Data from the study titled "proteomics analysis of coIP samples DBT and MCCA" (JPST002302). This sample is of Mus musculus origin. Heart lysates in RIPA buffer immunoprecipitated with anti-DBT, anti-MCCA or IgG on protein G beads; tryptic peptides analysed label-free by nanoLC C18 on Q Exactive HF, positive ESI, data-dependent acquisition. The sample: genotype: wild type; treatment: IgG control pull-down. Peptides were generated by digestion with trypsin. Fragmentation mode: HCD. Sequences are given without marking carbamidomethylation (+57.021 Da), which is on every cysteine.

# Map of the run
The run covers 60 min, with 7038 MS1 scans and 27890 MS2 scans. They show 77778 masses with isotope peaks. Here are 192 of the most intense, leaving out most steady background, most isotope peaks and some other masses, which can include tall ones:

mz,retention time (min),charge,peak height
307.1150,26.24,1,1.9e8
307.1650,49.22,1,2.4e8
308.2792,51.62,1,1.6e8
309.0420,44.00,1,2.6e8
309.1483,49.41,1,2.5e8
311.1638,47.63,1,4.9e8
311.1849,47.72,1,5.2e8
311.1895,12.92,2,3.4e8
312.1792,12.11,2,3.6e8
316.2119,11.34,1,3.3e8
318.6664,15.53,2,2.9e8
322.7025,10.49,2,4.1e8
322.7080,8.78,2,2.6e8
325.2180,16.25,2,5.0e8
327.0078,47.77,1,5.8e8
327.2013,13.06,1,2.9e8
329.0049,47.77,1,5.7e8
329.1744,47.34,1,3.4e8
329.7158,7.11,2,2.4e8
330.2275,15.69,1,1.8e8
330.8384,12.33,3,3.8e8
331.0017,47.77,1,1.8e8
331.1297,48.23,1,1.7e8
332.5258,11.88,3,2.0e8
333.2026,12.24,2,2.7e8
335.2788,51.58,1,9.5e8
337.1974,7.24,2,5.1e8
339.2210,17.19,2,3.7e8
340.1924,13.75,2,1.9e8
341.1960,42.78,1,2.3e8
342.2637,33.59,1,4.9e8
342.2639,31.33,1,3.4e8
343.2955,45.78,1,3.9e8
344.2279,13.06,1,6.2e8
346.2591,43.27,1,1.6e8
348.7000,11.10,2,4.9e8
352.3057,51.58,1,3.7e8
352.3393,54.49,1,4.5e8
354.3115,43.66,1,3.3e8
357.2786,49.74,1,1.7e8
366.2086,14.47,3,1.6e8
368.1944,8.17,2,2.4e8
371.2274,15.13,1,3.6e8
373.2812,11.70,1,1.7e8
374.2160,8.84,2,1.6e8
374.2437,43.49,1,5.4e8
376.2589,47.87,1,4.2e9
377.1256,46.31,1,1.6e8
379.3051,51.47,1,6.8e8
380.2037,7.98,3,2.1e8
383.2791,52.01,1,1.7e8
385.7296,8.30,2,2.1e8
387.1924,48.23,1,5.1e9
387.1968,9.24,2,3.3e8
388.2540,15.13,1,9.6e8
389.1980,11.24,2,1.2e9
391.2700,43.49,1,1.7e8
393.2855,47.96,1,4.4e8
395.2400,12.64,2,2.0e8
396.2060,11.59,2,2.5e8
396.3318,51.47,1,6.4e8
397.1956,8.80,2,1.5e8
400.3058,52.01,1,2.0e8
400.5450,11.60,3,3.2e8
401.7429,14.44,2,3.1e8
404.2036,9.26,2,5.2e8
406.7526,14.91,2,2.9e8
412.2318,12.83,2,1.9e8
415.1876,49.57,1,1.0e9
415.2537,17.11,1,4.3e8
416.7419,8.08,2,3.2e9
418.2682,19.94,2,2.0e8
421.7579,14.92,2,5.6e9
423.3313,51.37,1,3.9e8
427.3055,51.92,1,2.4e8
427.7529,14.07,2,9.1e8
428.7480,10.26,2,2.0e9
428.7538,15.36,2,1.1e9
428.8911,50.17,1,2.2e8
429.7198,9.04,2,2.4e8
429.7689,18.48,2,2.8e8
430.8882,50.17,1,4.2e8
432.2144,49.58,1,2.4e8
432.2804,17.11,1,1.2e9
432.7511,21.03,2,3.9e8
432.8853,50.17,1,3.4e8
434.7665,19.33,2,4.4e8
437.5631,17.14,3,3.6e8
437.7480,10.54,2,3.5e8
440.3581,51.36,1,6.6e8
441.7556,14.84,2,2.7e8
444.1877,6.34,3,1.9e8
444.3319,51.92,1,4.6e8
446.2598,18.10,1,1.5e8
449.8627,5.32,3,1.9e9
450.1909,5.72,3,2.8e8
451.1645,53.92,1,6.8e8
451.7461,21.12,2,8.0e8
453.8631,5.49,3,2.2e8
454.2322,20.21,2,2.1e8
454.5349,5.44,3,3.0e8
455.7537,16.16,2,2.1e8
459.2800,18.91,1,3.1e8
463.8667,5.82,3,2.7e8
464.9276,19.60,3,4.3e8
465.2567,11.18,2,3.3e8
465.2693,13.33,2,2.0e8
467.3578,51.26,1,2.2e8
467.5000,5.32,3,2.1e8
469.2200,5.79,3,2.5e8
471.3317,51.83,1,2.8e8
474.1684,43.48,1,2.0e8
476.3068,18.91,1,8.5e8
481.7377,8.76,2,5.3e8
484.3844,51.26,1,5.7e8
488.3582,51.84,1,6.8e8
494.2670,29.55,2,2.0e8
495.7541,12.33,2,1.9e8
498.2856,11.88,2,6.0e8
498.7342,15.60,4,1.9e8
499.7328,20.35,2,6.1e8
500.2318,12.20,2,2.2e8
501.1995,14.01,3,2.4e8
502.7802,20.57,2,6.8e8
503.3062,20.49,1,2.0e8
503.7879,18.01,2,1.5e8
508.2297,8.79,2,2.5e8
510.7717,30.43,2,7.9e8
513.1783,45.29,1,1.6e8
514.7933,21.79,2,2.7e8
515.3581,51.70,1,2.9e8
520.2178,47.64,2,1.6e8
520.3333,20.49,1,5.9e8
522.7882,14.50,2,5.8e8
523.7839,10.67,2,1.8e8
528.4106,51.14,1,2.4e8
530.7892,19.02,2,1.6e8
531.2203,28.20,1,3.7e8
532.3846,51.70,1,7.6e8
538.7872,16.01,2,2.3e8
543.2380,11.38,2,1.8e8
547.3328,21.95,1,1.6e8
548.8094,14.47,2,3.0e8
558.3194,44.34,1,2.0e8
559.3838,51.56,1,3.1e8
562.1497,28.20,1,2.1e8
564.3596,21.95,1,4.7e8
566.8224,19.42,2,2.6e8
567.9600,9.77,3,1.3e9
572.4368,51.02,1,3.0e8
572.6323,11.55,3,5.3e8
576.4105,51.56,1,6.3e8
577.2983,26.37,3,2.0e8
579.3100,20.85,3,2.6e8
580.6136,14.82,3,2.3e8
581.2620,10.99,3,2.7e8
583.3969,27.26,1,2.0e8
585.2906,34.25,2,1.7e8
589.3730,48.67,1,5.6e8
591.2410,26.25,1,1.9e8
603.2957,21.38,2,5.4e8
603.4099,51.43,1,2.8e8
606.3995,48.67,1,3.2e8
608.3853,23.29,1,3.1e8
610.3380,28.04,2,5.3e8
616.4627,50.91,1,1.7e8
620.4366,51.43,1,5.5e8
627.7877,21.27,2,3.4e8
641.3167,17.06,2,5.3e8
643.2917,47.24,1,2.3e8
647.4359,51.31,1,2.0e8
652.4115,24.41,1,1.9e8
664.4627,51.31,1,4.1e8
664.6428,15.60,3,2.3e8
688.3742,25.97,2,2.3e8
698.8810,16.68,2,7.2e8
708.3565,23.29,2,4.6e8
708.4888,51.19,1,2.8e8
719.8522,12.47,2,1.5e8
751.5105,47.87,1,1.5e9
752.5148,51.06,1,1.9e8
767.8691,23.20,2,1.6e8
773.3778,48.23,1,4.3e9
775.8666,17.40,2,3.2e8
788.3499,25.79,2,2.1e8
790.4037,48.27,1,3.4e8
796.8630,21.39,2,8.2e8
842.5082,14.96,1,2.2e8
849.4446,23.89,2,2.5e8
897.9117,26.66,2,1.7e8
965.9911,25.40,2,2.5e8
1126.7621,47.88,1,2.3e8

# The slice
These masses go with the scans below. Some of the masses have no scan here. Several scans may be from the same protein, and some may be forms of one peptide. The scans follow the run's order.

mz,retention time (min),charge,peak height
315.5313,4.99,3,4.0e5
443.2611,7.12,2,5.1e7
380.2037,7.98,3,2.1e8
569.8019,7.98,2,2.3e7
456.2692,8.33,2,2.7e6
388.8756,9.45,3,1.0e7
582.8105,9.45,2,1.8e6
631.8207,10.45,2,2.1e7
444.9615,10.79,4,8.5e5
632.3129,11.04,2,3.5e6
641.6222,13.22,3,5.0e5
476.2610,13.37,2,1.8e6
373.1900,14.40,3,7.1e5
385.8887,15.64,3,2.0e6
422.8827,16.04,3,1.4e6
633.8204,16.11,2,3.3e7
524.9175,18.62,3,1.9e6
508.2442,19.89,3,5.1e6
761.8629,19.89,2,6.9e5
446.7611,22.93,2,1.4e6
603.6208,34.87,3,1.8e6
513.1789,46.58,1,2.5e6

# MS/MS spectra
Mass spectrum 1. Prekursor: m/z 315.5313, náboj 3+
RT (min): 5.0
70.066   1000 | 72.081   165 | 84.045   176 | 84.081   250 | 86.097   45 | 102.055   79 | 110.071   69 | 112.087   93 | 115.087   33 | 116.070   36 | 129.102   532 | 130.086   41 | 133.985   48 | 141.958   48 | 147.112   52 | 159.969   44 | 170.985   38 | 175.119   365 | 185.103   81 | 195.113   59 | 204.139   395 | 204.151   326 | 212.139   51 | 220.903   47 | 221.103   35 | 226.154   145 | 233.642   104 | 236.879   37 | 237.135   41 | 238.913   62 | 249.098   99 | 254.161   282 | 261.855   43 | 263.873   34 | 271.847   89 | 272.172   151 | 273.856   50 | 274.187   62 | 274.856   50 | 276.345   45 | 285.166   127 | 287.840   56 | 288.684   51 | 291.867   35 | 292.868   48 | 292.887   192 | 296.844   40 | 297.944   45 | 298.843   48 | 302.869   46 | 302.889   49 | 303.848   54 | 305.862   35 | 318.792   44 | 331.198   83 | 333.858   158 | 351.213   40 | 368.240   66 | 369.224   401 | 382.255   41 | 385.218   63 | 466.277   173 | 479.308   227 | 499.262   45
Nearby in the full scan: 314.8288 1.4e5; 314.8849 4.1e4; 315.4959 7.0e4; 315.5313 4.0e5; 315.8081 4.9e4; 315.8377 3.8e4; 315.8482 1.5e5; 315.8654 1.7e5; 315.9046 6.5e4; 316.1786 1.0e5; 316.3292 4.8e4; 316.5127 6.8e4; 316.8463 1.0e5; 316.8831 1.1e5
Explained peaks: 175.12 is y1 +R; 272.17 is y2 +P; 369.22 is y3 +P; 466.28 is y4 +P; 233.64 is y4^2; 254.16 is b2 +PR; 351.21 is b3 +P; 479.31 is b4 +K; 288.68 is b5^2 +P; 237.14 is b2-17; 382.26 is int RPK; 70.07 is imm(P); 84.08 is imm(K-17); 112.09 is imm(R-17)
Top hit: PRPKPPPR [99%]
From: Centromere protein V (Cenpv, Q9CXS4)

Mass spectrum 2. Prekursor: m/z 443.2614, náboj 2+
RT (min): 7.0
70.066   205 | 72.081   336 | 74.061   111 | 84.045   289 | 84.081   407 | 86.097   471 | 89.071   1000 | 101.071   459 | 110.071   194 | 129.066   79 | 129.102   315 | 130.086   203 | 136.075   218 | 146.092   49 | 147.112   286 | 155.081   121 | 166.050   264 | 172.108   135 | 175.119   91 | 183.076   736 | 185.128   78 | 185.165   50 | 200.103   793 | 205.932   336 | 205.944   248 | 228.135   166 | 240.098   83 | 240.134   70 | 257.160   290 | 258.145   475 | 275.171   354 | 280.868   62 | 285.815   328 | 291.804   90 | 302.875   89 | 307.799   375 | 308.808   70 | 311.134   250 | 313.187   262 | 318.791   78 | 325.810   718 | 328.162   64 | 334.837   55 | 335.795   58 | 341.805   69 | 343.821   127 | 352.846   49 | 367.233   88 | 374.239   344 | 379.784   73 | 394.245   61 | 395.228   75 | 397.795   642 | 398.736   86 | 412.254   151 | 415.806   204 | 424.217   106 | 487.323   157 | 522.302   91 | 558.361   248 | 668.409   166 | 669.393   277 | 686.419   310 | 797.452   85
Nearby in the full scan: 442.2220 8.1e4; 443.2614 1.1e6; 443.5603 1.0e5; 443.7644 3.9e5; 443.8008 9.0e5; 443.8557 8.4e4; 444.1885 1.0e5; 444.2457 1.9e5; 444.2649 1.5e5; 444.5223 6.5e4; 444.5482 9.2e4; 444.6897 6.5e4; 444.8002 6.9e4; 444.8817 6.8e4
Explained peaks: 147.11 is y1 +K; 275.17 is y2 +Q; 374.24 is y3 +V; 487.32 is y4 +L; 558.36 is y5 +A; 686.42 is y6 +Q; 200.10 is b2 +AQ; 328.16 is b3 +Q; 129.10 is y1-18; 130.09 is y1-17; 257.16 is y2-18; 258.15 is y2-17; 669.39 is y6-17; 797.45 is y7-17; 183.08 is b2-17; 311.13 is b3-17; 172.11 is a2; 313.19 is int QAL; 412.25 is int QALV; 72.08 is imm(V); 84.05 is imm(Q-17); 84.08 is imm(K-17); 86.10 is imm(L/I); 101.07 is imm(Q)
Top hit: AQQALVQK [99%]
From: ATP synthase peripheral stalk subunit b, mitochondrial (Atp5pb, Q9CQQ7)

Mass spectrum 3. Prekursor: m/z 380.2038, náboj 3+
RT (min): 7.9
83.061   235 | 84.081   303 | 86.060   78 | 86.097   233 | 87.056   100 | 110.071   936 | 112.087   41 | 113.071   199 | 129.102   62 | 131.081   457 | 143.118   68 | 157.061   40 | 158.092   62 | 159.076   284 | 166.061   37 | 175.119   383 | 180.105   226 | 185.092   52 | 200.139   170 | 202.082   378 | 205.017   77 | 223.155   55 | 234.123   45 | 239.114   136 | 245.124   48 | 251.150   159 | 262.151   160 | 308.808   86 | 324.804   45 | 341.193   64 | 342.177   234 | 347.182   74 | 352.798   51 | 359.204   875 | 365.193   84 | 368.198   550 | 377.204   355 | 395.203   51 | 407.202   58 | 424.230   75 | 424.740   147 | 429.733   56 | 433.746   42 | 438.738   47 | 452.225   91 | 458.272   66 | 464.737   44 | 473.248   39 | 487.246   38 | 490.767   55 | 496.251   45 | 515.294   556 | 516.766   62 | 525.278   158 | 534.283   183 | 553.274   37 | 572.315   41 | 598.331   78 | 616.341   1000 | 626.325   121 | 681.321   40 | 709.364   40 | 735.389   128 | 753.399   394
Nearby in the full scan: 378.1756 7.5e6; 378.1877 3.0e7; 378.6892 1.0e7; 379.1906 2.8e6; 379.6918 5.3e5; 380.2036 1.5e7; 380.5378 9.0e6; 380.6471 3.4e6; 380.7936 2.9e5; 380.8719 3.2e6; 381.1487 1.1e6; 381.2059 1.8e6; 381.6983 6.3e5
Explained peaks: 175.12 is y1 +R; 262.15 is y2 +S; 359.20 is y3 +P; 180.11 is y3^2; 458.27 is y4 +V; 515.29 is y5 +G; 616.34 is y6 +T; 753.40 is y7 +H; 377.20 is y7^2; 433.75 is y8^2 +L; 490.77 is y9^2 +N; 534.28 is y10^2 +S; 159.08 is b2 +AS; 158.09 is y1-17; 341.19 is y3-18; 342.18 is y3-17; 598.33 is y6-18; 735.39 is y7-18; 424.74 is y8-18^2; 525.28 is y10-18^2; 131.08 is a2; 245.12 is a3; 185.09 is int PS; 202.08 is int SN; 223.16 is int LH-28; 239.11 is int HT; 251.15 is int LH; 365.19 is int NLH; 395.20 is int HTGV; 452.23 is int SNLH; 86.10 is imm(L/I); 87.06 is imm(N); 110.07 is imm(H); 112.09 is imm(R-17)
Top hit: ASNLHTGVPSR [99%]
From: Immunoglobulin kappa chain variable 15-103 (Igkv15-103, A0A140T8P3)

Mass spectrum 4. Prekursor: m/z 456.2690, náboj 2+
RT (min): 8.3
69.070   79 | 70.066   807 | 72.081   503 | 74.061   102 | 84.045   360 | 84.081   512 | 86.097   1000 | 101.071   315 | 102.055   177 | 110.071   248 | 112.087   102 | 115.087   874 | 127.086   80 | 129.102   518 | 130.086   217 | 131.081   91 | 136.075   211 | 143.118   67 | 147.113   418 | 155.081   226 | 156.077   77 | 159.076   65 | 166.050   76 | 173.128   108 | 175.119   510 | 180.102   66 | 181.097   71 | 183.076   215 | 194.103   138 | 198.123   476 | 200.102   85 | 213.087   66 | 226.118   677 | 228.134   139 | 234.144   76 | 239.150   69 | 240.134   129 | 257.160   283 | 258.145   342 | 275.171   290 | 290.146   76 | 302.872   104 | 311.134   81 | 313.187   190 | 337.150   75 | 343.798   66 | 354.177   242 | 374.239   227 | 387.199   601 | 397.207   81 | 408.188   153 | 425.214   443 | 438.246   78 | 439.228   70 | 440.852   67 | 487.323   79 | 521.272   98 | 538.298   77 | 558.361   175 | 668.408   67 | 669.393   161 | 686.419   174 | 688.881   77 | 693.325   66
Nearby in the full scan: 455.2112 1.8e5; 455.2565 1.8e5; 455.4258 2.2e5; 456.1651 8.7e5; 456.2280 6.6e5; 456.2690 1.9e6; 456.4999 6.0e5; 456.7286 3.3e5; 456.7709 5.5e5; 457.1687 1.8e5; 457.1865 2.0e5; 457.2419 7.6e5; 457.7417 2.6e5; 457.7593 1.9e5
Compared with scan 2, this peptide measures about 26.02 Da heavier. The peaks in common include scan 2's y1, y2, y3, y4, y5 and y6. Moved by the same mass: scan 2's b2 to 226.12, b3 to 354.18.
Explained peaks: 147.11 is y1 +K; 275.17 is y2 +Q; 374.24 is y3 +V; 487.32 is y4 +L; 558.36 is y5 +A; 686.42 is y6 +Q; 226.12 is b2 +(+26.02)-AQ; 354.18 is b3 +Q; 425.21 is b4 +A; 538.30 is b5 +L; 129.10 is y1-18; 130.09 is y1-17; 257.16 is y2-18; 258.15 is y2-17; 669.39 is y6-17; 337.15 is b3-17; 408.19 is b4-17; 521.27 is b5-17; 70.07 is a1; 198.12 is a2; 200.10 is int QA; 228.13 is int VQ; 313.19 is int QAL; 72.08 is imm(V); 84.05 is imm(Q-17); 84.08 is imm(K-17); 86.10 is imm(L/I); 101.07 is imm(Q)
Top hit: (+26.02)-AQQALVQK [85%]; alternatively something unlisted [15%]
From: ATP synthase peripheral stalk subunit b, mitochondrial (Atp5pb, Q9CQQ7)

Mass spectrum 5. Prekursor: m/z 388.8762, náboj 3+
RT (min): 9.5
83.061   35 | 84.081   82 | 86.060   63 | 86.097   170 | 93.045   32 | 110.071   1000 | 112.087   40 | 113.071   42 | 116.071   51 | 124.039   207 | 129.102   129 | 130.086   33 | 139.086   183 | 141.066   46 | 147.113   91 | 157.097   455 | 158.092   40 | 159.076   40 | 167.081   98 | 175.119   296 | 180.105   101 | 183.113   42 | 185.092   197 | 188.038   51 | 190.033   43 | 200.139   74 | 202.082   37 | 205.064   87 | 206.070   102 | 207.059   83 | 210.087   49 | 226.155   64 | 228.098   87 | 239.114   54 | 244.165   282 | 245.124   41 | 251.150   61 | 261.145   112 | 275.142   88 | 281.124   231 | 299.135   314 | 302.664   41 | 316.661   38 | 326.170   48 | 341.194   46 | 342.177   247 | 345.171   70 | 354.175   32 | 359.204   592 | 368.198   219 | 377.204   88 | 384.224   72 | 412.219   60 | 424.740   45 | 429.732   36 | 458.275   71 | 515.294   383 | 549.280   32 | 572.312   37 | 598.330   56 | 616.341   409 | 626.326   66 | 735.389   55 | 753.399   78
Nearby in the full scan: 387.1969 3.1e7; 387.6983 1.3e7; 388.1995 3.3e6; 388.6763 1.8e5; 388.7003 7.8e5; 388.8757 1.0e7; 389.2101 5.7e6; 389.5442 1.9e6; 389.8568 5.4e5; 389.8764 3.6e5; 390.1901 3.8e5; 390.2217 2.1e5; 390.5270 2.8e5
Relative to scan 3, this peptide measures about 26.02 Da heavier. Recurring here: that scan's y1, y3, y3^2, y4, y5, y6, y7 and y7^2. Moved by the same mass: scan 3's b2 to 185.09.
Explained peaks: 175.12 is y1 +R; 359.20 is y3 +PS; 180.11 is y3^2; 458.28 is y4 +V; 515.29 is y5 +G; 616.34 is y6 +T; 753.40 is y7 +H; 377.20 is y7^2; 185.09 is b2 +(+26.02)-AS; 299.14 is b3 +N; 412.22 is b4 +L; 549.28 is b5 +H; 275.14 is b5^2; 354.18 is b7^2 +TG; 158.09 is y1-17; 245.12 is y2-17; 341.19 is y3-18; 342.18 is y3-17; 598.33 is y6-18; 735.39 is y7-18; 368.20 is y7-18^2; 424.74 is y8-18^2; 167.08 is b2-18; 281.12 is b3-18; 316.66 is b6-18^2; 345.17 is b7-18^2; 157.10 is a2; 384.22 is a4; 141.07 is int TG-18; 159.08 is int TG; 202.08 is int SN; 239.11 is int HT; 251.15 is int LH; 86.10 is imm(L/I); 110.07 is imm(H); 112.09 is imm(R-17)
Top hit: (+26.02)-ASNLHTGVPSR [85%]; alternatively something unlisted [15%]
From: Immunoglobulin kappa chain variable 15-103 (Igkv15-103, A0A140T8P3)

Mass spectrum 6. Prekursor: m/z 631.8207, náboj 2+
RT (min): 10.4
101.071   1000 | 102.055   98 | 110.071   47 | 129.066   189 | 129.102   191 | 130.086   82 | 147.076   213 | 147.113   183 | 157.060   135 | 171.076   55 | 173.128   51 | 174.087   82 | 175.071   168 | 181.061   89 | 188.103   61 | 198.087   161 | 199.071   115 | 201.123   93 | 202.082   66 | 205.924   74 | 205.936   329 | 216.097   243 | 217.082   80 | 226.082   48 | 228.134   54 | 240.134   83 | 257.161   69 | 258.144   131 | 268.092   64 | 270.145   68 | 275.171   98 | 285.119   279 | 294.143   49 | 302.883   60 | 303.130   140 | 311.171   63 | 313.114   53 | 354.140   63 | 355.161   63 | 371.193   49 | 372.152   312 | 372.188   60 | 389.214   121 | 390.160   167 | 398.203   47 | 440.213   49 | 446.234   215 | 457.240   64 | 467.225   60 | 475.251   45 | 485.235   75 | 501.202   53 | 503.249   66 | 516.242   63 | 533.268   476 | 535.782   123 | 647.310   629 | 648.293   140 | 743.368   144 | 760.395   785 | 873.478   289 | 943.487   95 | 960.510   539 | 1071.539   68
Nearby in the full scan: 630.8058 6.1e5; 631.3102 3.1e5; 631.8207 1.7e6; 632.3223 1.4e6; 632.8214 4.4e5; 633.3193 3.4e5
Explained peaks: 147.11 is y1 +K; 275.17 is y2 +Q; 389.21 is y3 +N; 446.23 is y4 +G; 533.27 is y5 +S; 647.31 is y6 +N; 760.40 is y7 +L; 873.48 is y8 +L; 960.51 is y9 +S; 175.07 is b2 +SS; 303.13 is b3 +Q; 390.16 is b4 +S; 503.25 is b5 +L; 129.10 is y1-18; 130.09 is y1-17; 257.16 is y2-18; 258.14 is y2-17; 372.19 is y3-17; 516.24 is y5-17; 743.37 is y7-17; 943.49 is y9-17; 1071.54 is y10-17; 535.78 is y10-18^2; 157.06 is b2-18; 285.12 is b3-18; 372.15 is b4-18; 485.24 is b5-18; 147.08 is a2; 475.25 is a5; 173.13 is int SL-28; 174.09 is int NS-28; 188.10 is int SQ-28; 198.09 is int SQ-18; 201.12 is int SL; 202.08 is int NS; 216.10 is int SQ; 228.13 is int LN; 101.07 is imm(Q)
Top hit: SSQSLLNSGNQK [99%]
From: Immunoglobulin kappa variable 8-28 (Igkv8-28, A0A0G2JE47)

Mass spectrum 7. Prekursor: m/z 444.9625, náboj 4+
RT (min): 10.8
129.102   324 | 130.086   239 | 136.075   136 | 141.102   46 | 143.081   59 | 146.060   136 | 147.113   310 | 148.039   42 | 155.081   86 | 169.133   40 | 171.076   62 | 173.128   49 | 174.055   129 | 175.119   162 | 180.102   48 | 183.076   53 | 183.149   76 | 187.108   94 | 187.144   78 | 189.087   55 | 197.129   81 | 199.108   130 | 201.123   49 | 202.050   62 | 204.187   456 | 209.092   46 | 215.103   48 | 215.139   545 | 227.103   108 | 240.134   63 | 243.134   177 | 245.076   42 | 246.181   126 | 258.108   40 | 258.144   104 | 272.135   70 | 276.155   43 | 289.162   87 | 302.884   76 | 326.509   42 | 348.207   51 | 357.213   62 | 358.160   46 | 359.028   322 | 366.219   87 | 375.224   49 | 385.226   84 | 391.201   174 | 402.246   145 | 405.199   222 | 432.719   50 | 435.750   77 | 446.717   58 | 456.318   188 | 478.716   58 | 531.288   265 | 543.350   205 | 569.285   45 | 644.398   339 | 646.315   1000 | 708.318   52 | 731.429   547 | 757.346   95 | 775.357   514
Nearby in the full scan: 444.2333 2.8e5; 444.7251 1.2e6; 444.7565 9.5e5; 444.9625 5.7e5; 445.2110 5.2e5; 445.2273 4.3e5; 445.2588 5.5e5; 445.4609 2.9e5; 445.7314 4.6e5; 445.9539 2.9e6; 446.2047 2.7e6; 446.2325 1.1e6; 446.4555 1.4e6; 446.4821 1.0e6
Explained peaks: 147.11 is y1 +K; 276.16 is y2 +E; 375.22 is y3 +V; 708.32 is y5 +DW(+31.99); 405.20 is b6^2; 478.72 is b7^2 +M(+15.99); 129.10 is y1-18; 130.09 is y1-17; 258.14 is y2-18; 357.21 is y3-18
Top hit: RKEEEHM(+15.99)IDW(+31.99)VEK [40%]; alternatively something unlisted [60%]
From: ATP synthase peripheral stalk subunit b, mitochondrial (Atp5pb, Q9CQQ7), if the peptide is right

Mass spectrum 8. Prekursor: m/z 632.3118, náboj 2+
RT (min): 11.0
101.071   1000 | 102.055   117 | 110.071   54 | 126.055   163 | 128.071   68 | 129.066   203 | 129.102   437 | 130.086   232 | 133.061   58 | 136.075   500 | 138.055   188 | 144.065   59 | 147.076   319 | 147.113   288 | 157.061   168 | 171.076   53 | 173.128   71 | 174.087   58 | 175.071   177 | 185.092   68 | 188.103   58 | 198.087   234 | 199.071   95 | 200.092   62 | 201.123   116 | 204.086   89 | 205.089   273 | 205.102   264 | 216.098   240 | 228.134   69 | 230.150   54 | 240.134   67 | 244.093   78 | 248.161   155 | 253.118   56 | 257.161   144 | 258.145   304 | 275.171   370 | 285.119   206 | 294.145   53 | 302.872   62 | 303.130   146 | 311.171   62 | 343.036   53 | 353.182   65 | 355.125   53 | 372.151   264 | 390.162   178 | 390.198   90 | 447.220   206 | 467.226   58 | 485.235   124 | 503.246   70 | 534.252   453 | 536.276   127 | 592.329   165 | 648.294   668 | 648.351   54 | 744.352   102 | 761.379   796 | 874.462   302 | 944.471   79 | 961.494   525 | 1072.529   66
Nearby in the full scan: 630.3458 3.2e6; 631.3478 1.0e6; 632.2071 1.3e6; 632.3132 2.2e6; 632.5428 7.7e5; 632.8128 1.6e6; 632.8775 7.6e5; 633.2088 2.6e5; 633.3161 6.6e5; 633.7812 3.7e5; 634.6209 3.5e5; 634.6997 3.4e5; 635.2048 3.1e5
Against scan 6, the neutral mass is about 0.98 Da heavier. Recurring here: that scan's b2, b3, b4, b5, y1 and y2. Shifted by that mass: that scan's y3 to 390.20, y4 to 447.22, y5 to 534.25, y6 to 648.29, y7 to 761.38.
Explained peaks: 147.11 is y1 +K; 275.17 is y2 +Q; 390.20 is y3 +N(+0.98); 447.22 is y4 +G; 534.25 is y5 +S; 648.29 is y6 +N; 761.38 is y7 +L; 874.46 is y8 +L; 961.49 is y9 +S; 175.07 is b2 +SS; 303.13 is b3 +Q; 390.16 is b4 +S; 503.25 is b5 +L; 129.10 is y1-18; 130.09 is y1-17; 257.16 is y2-18; 258.15 is y2-17; 744.35 is y7-17; 944.47 is y9-17; 1072.53 is y10-17; 536.28 is y10-18^2; 157.06 is b2-18; 285.12 is b3-18; 372.15 is b4-18; 485.24 is b5-18; 147.08 is a2; 173.13 is int SL-28; 188.10 is int SQ-28; 198.09 is int SQ-18; 201.12 is int SL; 216.10 is int SQ; 228.13 is int LN; 244.09 is int N(+0.98)Q; 101.07 is imm(Q)
Top hit: SSQSLLNSGN(+0.98)QK [99%]
From: Immunoglobulin kappa variable 8-28 (Igkv8-28, A0A0G2JE47)

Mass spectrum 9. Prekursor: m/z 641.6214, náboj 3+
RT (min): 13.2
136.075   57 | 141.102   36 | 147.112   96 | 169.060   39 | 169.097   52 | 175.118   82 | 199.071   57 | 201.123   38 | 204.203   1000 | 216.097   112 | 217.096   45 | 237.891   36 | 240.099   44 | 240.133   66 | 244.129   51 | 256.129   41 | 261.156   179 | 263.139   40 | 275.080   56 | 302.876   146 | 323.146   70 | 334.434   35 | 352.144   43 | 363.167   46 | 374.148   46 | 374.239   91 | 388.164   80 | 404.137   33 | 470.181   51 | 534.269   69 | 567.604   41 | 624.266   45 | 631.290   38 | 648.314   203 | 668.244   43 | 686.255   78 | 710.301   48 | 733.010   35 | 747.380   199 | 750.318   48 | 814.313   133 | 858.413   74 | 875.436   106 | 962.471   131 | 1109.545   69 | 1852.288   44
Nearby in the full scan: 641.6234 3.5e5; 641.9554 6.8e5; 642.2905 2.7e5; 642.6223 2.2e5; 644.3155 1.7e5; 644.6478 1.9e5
Explained peaks: 147.11 is y1 +K; 261.16 is y2 +N; 374.24 is y3 +L; 534.27 is y4 +C; 648.31 is y5 +N; 747.38 is y6 +V; 875.44 is y7 +Q; 962.47 is y8 +S; 1109.55 is y9 +F; 323.15 is b3 +GQH; 470.18 is b4 +M(+15.99); 686.26 is b6 +SE; 814.31 is b7 +Q; 244.13 is y2-17; 631.29 is y5-17; 858.41 is y7-17; 169.06 is b2-17; 668.24 is b6-18; 750.32 is b7-64; 216.10 is int SQ; 275.08 is int NC; 363.17 is int QFS; 374.15 is int VNC; 388.16 is int NCL
Top hit: GQHM(+15.99)SEQFSQVNCLNK [99%]
From: Glutathione S-transferase theta-2 (Gstt2, Q61133)

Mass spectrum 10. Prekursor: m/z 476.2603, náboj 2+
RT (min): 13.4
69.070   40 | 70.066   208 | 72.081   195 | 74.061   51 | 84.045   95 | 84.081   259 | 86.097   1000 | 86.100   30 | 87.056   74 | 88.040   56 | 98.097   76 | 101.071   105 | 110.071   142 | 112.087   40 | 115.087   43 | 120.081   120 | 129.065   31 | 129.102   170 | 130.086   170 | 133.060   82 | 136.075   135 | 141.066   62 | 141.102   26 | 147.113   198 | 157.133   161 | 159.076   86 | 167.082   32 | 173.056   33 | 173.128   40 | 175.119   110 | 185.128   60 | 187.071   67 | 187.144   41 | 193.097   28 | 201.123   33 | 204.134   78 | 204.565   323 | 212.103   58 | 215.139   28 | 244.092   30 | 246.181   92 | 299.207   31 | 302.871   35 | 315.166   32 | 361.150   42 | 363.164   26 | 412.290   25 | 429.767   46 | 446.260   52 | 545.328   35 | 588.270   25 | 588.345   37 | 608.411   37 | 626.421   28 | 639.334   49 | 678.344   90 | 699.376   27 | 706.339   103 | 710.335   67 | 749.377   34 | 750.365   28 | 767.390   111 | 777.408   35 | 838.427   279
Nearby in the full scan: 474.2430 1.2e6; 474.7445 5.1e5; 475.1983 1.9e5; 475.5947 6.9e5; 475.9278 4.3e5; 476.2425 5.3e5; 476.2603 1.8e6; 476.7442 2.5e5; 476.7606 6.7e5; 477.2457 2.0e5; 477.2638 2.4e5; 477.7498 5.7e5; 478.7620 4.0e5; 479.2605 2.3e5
Explained peaks: 147.11 is y1 +K; 246.18 is y2 +V; 639.33 is y5 +LEE(+21.98); 767.39 is y6 +Q; 838.43 is y7 +A; 185.13 is b2 +IA; 706.34 is b6; 129.10 is y1-18; 130.09 is y1-17; 749.38 is y6-18; 750.37 is y6-17; 157.13 is a2; 678.34 is a6; 72.08 is imm(V); 84.05 is imm(E-18); 84.08 is imm(K-17); 86.10 is imm(L/I); 101.07 is imm(Q)
Top hit: IAQLEEVK with a sodium ion in place of a proton (+21.982 Da); the site is not settled [90%]
From: ATP synthase peripheral stalk subunit b, mitochondrial (Atp5pb, Q9CQQ7)

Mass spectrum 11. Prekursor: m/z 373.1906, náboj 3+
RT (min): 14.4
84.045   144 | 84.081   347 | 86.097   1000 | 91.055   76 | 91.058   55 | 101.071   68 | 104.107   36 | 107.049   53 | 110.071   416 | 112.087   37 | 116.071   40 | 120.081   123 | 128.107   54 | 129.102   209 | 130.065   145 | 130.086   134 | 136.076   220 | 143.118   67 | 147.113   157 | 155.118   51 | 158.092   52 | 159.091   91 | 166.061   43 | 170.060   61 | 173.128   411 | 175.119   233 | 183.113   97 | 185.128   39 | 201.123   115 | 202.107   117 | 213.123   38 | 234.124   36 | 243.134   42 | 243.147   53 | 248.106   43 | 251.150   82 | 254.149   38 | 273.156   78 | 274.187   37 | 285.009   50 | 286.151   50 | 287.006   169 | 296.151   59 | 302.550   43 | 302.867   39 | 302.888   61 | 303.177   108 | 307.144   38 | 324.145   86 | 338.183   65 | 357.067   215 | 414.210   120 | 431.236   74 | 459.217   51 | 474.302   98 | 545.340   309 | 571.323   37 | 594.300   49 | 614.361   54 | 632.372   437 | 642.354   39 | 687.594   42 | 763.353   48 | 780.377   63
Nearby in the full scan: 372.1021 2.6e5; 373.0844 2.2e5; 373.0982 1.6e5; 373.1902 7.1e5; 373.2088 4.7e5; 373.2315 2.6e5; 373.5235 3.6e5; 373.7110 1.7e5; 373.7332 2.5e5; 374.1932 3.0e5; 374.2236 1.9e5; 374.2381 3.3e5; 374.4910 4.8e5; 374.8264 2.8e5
Explained peaks: 175.12 is y1 +R; 303.18 is y2 +Q; 431.24 is y3 +Q; 594.30 is y4 +Y; 780.38 is y5 +W; 459.22 is y6^2 +H; 201.12 is b2 +SI; 338.18 is b3 +H; 158.09 is y1-17; 286.15 is y2-17; 414.21 is y3-17; 763.35 is y5-17; 183.11 is b2-18; 173.13 is a2; 251.15 is int IH; 296.15 is int HW-28; 324.15 is int HW; 84.05 is imm(Q-17); 86.10 is imm(L/I); 101.07 is imm(Q); 110.07 is imm(H); 112.09 is imm(R-17); 136.08 is imm(Y); 159.09 is imm(W)
Top hit: SIHWYQQR [99%]
From: Immunoglobulin kappa variable 5-48 (Igkv5-48, P01642)

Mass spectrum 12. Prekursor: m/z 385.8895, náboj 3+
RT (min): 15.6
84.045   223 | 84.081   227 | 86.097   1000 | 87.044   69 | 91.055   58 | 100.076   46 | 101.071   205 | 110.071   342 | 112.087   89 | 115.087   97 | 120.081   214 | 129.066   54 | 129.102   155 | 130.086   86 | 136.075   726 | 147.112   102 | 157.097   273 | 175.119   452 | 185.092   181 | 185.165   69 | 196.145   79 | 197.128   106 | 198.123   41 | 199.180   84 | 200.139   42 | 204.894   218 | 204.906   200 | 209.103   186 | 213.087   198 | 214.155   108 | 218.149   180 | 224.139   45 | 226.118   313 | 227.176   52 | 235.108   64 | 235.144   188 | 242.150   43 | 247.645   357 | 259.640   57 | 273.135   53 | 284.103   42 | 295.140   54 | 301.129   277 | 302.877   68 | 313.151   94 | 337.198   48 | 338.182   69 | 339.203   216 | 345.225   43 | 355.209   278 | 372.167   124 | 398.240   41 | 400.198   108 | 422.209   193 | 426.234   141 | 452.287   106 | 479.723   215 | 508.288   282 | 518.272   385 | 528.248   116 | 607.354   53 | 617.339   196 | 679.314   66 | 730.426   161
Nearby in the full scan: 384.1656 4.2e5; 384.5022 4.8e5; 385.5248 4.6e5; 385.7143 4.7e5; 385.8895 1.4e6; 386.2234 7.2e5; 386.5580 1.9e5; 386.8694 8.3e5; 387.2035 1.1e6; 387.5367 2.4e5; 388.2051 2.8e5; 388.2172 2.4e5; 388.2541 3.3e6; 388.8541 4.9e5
Explained peaks: 147.11 is y1 +K; 218.15 is y2 +A; 355.21 is y3 +H; 518.27 is y4 +Y; 259.64 is y4^2; 617.34 is y5 +V; 730.43 is y6 +L; 185.09 is b2 +SP; 313.15 is b3 +Q; 426.23 is b4 +L; 129.10 is y1-18; 130.09 is y1-17; 200.14 is y2-18; 337.20 is y3-18; 338.18 is y3-17; 295.14 is b3-18; 157.10 is a2; 398.24 is a4; 198.12 is int PQ-28; 199.18 is int LL-28; 209.10 is int HA; 214.16 is int QL-28; 226.12 is int PQ; 227.18 is int LL; 242.15 is int QL; 273.14 is int YH-28; 301.13 is int YH; 339.20 is int PQL; 372.17 is int YHA; 400.20 is int VYH; 452.29 is int PQLL; 84.05 is imm(Q-17); 84.08 is imm(K-17); 86.10 is imm(L/I); 101.07 is imm(Q); 110.07 is imm(H); 136.08 is imm(Y)
Top hit: SPQLLVYHAK [75%]; alternatively something unlisted [25%]

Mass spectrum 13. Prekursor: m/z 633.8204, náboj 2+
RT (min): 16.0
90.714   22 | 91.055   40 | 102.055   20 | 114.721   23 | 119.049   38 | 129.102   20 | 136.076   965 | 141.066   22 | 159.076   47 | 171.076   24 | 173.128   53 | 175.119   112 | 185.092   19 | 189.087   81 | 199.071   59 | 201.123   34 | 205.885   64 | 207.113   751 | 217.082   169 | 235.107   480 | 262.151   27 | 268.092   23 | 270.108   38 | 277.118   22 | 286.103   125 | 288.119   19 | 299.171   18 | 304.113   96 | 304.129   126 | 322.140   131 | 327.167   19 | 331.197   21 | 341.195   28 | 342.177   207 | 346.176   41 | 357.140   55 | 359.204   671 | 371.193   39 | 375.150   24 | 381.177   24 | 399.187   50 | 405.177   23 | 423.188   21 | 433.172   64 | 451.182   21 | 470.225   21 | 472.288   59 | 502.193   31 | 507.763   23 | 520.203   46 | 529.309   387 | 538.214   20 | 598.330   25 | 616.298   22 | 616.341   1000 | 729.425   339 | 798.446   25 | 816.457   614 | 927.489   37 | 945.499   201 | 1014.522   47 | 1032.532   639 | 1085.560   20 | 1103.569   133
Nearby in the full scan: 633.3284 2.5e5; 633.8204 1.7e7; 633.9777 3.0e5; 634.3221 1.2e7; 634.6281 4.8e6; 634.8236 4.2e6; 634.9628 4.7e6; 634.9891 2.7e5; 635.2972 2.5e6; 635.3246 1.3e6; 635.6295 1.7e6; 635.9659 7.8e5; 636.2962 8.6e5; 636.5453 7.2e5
Explained peaks: 175.12 is y1 +R; 262.15 is y2 +S; 359.20 is y3 +P; 472.29 is y4 +I; 529.31 is y5 +G; 616.34 is y6 +S; 729.43 is y7 +I; 816.46 is y8 +S; 945.50 is y9 +E; 1032.53 is y10 +S; 1103.57 is y11 +A; 235.11 is b2 +YA; 322.14 is b3 +S; 451.18 is b4 +E; 538.21 is b5 +S; 341.20 is y3-18; 342.18 is y3-17; 598.33 is y6-18; 798.45 is y8-18; 927.49 is y9-18; 1014.52 is y10-18; 507.76 is y10-18^2; 1085.56 is y11-18; 304.13 is b3-18; 433.17 is b4-18; 520.20 is b5-18; 207.11 is a2; 423.19 is a4; 141.07 is int AS-18; 159.08 is int AS; 173.13 is int SI-28; 185.09 is int PS; 189.09 is int SE-28; 199.07 is int SE-18; 201.12 is int SI; 217.08 is int SE; 270.11 is int ASE-18; 286.10 is int SES-18; 288.12 is int ASE; 304.11 is int SES; 375.15 is int ASES; 102.06 is imm(E); 136.08 is imm(Y)
Top hit: YASESISGIPSR [99%]
From: Immunoglobulin kappa variable 5-48 (Igkv5-48, P01642)

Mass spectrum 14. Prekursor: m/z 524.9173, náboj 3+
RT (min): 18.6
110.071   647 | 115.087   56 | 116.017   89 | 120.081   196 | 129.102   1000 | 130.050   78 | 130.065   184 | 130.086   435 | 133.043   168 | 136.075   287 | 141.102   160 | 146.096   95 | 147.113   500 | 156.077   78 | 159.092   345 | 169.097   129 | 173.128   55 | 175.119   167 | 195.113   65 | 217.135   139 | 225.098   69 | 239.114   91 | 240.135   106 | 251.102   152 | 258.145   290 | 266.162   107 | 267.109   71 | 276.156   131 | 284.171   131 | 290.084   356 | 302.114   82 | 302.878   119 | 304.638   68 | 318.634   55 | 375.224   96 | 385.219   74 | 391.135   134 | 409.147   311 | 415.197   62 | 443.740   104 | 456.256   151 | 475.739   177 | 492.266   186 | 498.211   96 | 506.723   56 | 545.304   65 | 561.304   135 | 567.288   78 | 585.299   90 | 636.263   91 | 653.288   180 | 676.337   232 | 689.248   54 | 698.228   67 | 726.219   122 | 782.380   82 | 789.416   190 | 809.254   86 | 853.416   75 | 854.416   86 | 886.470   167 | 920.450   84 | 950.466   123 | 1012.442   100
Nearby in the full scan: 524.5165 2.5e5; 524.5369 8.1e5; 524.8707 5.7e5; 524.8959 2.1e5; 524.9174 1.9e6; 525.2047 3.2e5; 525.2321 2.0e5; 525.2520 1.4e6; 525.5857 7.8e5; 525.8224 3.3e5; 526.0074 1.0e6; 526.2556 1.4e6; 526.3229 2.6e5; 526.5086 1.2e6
Explained peaks: 147.11 is y1 +K; 276.16 is y2 +E; 375.22 is y3 +V; 561.30 is y4 +W; 676.34 is y5 +D; 789.42 is y6 +I; 920.45 is y7 +M; 258.15 is b2 +KE; 653.29 is b5 +EEH; 1012.44 is b8 +MID; 506.72 is b8^2; 129.10 is y1-18; 130.09 is y1-17; 240.14 is b2-18; 636.26 is b5-17; 318.63 is b5-17^2; 415.20 is int IDW; 110.07 is imm(H); 159.09 is imm(W)
Top hit: KEEEHMIDWVEK [99%]
From: ATP synthase peripheral stalk subunit b, mitochondrial (Atp5pb, Q9CQQ7)

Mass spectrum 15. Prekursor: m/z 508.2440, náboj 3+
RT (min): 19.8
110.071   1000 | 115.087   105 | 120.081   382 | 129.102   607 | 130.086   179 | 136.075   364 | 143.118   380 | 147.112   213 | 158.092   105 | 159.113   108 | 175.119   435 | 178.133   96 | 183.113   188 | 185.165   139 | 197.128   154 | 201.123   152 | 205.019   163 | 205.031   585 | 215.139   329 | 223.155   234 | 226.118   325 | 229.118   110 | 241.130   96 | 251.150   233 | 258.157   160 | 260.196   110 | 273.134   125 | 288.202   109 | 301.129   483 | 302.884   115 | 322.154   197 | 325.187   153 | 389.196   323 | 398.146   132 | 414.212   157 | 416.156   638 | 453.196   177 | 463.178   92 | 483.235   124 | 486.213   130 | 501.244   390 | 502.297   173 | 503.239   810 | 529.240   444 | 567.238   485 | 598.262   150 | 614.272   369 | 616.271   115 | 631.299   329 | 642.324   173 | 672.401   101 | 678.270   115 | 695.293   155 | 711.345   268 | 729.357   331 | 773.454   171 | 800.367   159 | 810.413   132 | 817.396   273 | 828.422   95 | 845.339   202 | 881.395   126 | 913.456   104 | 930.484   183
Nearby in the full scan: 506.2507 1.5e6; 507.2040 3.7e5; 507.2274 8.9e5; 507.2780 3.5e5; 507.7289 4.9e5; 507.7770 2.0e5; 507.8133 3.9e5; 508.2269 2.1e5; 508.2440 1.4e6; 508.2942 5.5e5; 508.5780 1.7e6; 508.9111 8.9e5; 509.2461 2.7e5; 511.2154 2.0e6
Explained peaks: 175.12 is y1 +R; 322.15 is y2 +M(+15.99); 453.20 is y3 +M; 567.24 is y4 +N; 695.29 is y5 +Q; 881.40 is y7 +SV; 229.12 is b2 +LD; 529.24 is b4 +YH; 642.32 is b5 +I; 729.36 is b6 +S; 828.42 is b7 +V; 158.09 is y1-17; 258.16 is y2-64; 389.20 is y3-64; 503.24 is y4-64; 631.30 is y5-64; 678.27 is y5-17; 817.40 is y7-64; 930.48 is y8-64; 711.35 is b6-18; 810.41 is b7-18; 201.12 is a2; 501.24 is a4; 414.21 is int YHI; 416.16 is int DYH; 110.07 is imm(H); 136.08 is imm(Y)
Top hit: LDYHISVQNMM(+15.99)R [90%]; alternatively LDYHISVQNM(+15.99)MR [10%]
From: ATP synthase peripheral stalk subunit b, mitochondrial (Atp5pb, Q9CQQ7)

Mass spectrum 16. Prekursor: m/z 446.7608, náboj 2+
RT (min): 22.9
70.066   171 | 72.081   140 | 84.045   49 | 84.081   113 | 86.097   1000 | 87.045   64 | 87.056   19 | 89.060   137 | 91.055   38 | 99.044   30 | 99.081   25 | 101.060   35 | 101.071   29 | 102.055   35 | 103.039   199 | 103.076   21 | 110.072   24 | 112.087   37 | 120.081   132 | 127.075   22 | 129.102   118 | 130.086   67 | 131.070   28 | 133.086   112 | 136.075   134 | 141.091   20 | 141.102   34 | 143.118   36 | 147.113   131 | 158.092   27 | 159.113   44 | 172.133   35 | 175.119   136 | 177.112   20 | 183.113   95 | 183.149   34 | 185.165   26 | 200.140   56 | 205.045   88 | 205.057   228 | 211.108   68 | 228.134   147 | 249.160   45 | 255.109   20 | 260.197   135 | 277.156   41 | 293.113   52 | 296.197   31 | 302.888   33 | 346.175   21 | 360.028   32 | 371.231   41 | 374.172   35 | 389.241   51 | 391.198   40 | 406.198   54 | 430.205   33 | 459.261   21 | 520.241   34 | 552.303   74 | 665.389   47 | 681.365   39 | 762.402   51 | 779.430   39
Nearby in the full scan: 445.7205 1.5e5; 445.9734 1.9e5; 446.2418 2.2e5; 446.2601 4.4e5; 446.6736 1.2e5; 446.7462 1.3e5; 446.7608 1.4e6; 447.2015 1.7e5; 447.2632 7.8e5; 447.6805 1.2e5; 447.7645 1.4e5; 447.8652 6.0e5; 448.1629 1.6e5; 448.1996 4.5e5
Explained peaks: 147.11 is y1 +K; 260.20 is y2 +L; 389.24 is y3 +E; 552.30 is y4 +Y; 665.39 is y5 +L; 779.43 is y6 +N; 228.13 is b2 +LN; 129.10 is y1-18; 130.09 is y1-17; 371.23 is y3-18; 762.40 is y6-17; 211.11 is b2-17; 200.14 is a2; 249.16 is int LY-28; 277.16 is int LY; 293.11 is int YE; 391.20 is int NLY; 406.20 is int LYE; 520.24 is int NLYE; 84.05 is imm(E-18); 84.08 is imm(K-17); 86.10 is imm(L/I); 87.06 is imm(N); 102.06 is imm(E); 136.08 is imm(Y)
Top hit: LNLYELK [95%]
From: Proteasome subunit beta type-3 (Psmb3, Q9R1P1)

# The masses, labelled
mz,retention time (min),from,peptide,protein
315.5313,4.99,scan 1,PRPKPPPR,Cenpv
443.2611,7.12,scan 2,AQQALVQK,Atp5pb
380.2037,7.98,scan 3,ASNLHTGVPSR,Igkv15-103
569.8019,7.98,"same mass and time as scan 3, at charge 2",ASNLHTGVPSR,Igkv15-103
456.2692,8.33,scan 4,(+26.02)-AQQALVQK,Atp5pb
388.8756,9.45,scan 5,(+26.02)-ASNLHTGVPSR,Igkv15-103
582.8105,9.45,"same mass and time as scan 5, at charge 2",(+26.02)-ASNLHTGVPSR,Igkv15-103
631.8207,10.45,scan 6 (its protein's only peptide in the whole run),SSQSLLNSGNQK,Igkv8-28 (rests on one peptide)
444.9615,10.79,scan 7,RKEEEHM(+15.99)IDW(+31.99)VEK (only a guess),"Atp5pb, if the peptide is right"
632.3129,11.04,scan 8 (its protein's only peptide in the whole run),SSQSLLNSGN(+0.98)QK,Igkv8-28 (rests on one peptide)
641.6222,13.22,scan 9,GQHM(+15.99)SEQFSQVNCLNK,Gstt2
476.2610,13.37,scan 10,IAQLEEVK with a sodium ion in place of a proton (+21.982 Da); the site is not settled,Atp5pb
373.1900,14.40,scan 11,SIHWYQQR,Igkv5-48
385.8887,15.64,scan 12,SPQLLVYHAK (uncertain),-
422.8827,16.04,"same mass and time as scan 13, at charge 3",YASESISGIPSR,Igkv5-48
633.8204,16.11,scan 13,YASESISGIPSR,Igkv5-48
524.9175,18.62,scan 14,KEEEHMIDWVEK,Atp5pb
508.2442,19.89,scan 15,LDYHISVQNMM(+15.99)R (site uncertain),Atp5pb
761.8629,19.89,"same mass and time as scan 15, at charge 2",LDYHISVQNMM(+15.99)R (site uncertain),Atp5pb
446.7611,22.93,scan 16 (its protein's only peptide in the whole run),LNLYELK,Psmb3 (rests on one peptide)
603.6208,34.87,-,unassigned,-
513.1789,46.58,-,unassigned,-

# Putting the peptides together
- Scans 2, 4, 10, 14 and 15: 4 peptides of ATP synthase peripheral stalk subunit b, mitochondrial (Atp5pb, Q9CQQ7). These scans cover residues 132-139, 155-162, 197-208 and 210-221 of its 256 residues. Scan 7 may belong here too.
- Scans 11 and 13: 2 peptides of Immunoglobulin kappa variable 5-48 (Igkv5-48, P01642). These scans cover residues 52-59 and 70-81 of its 115 residues.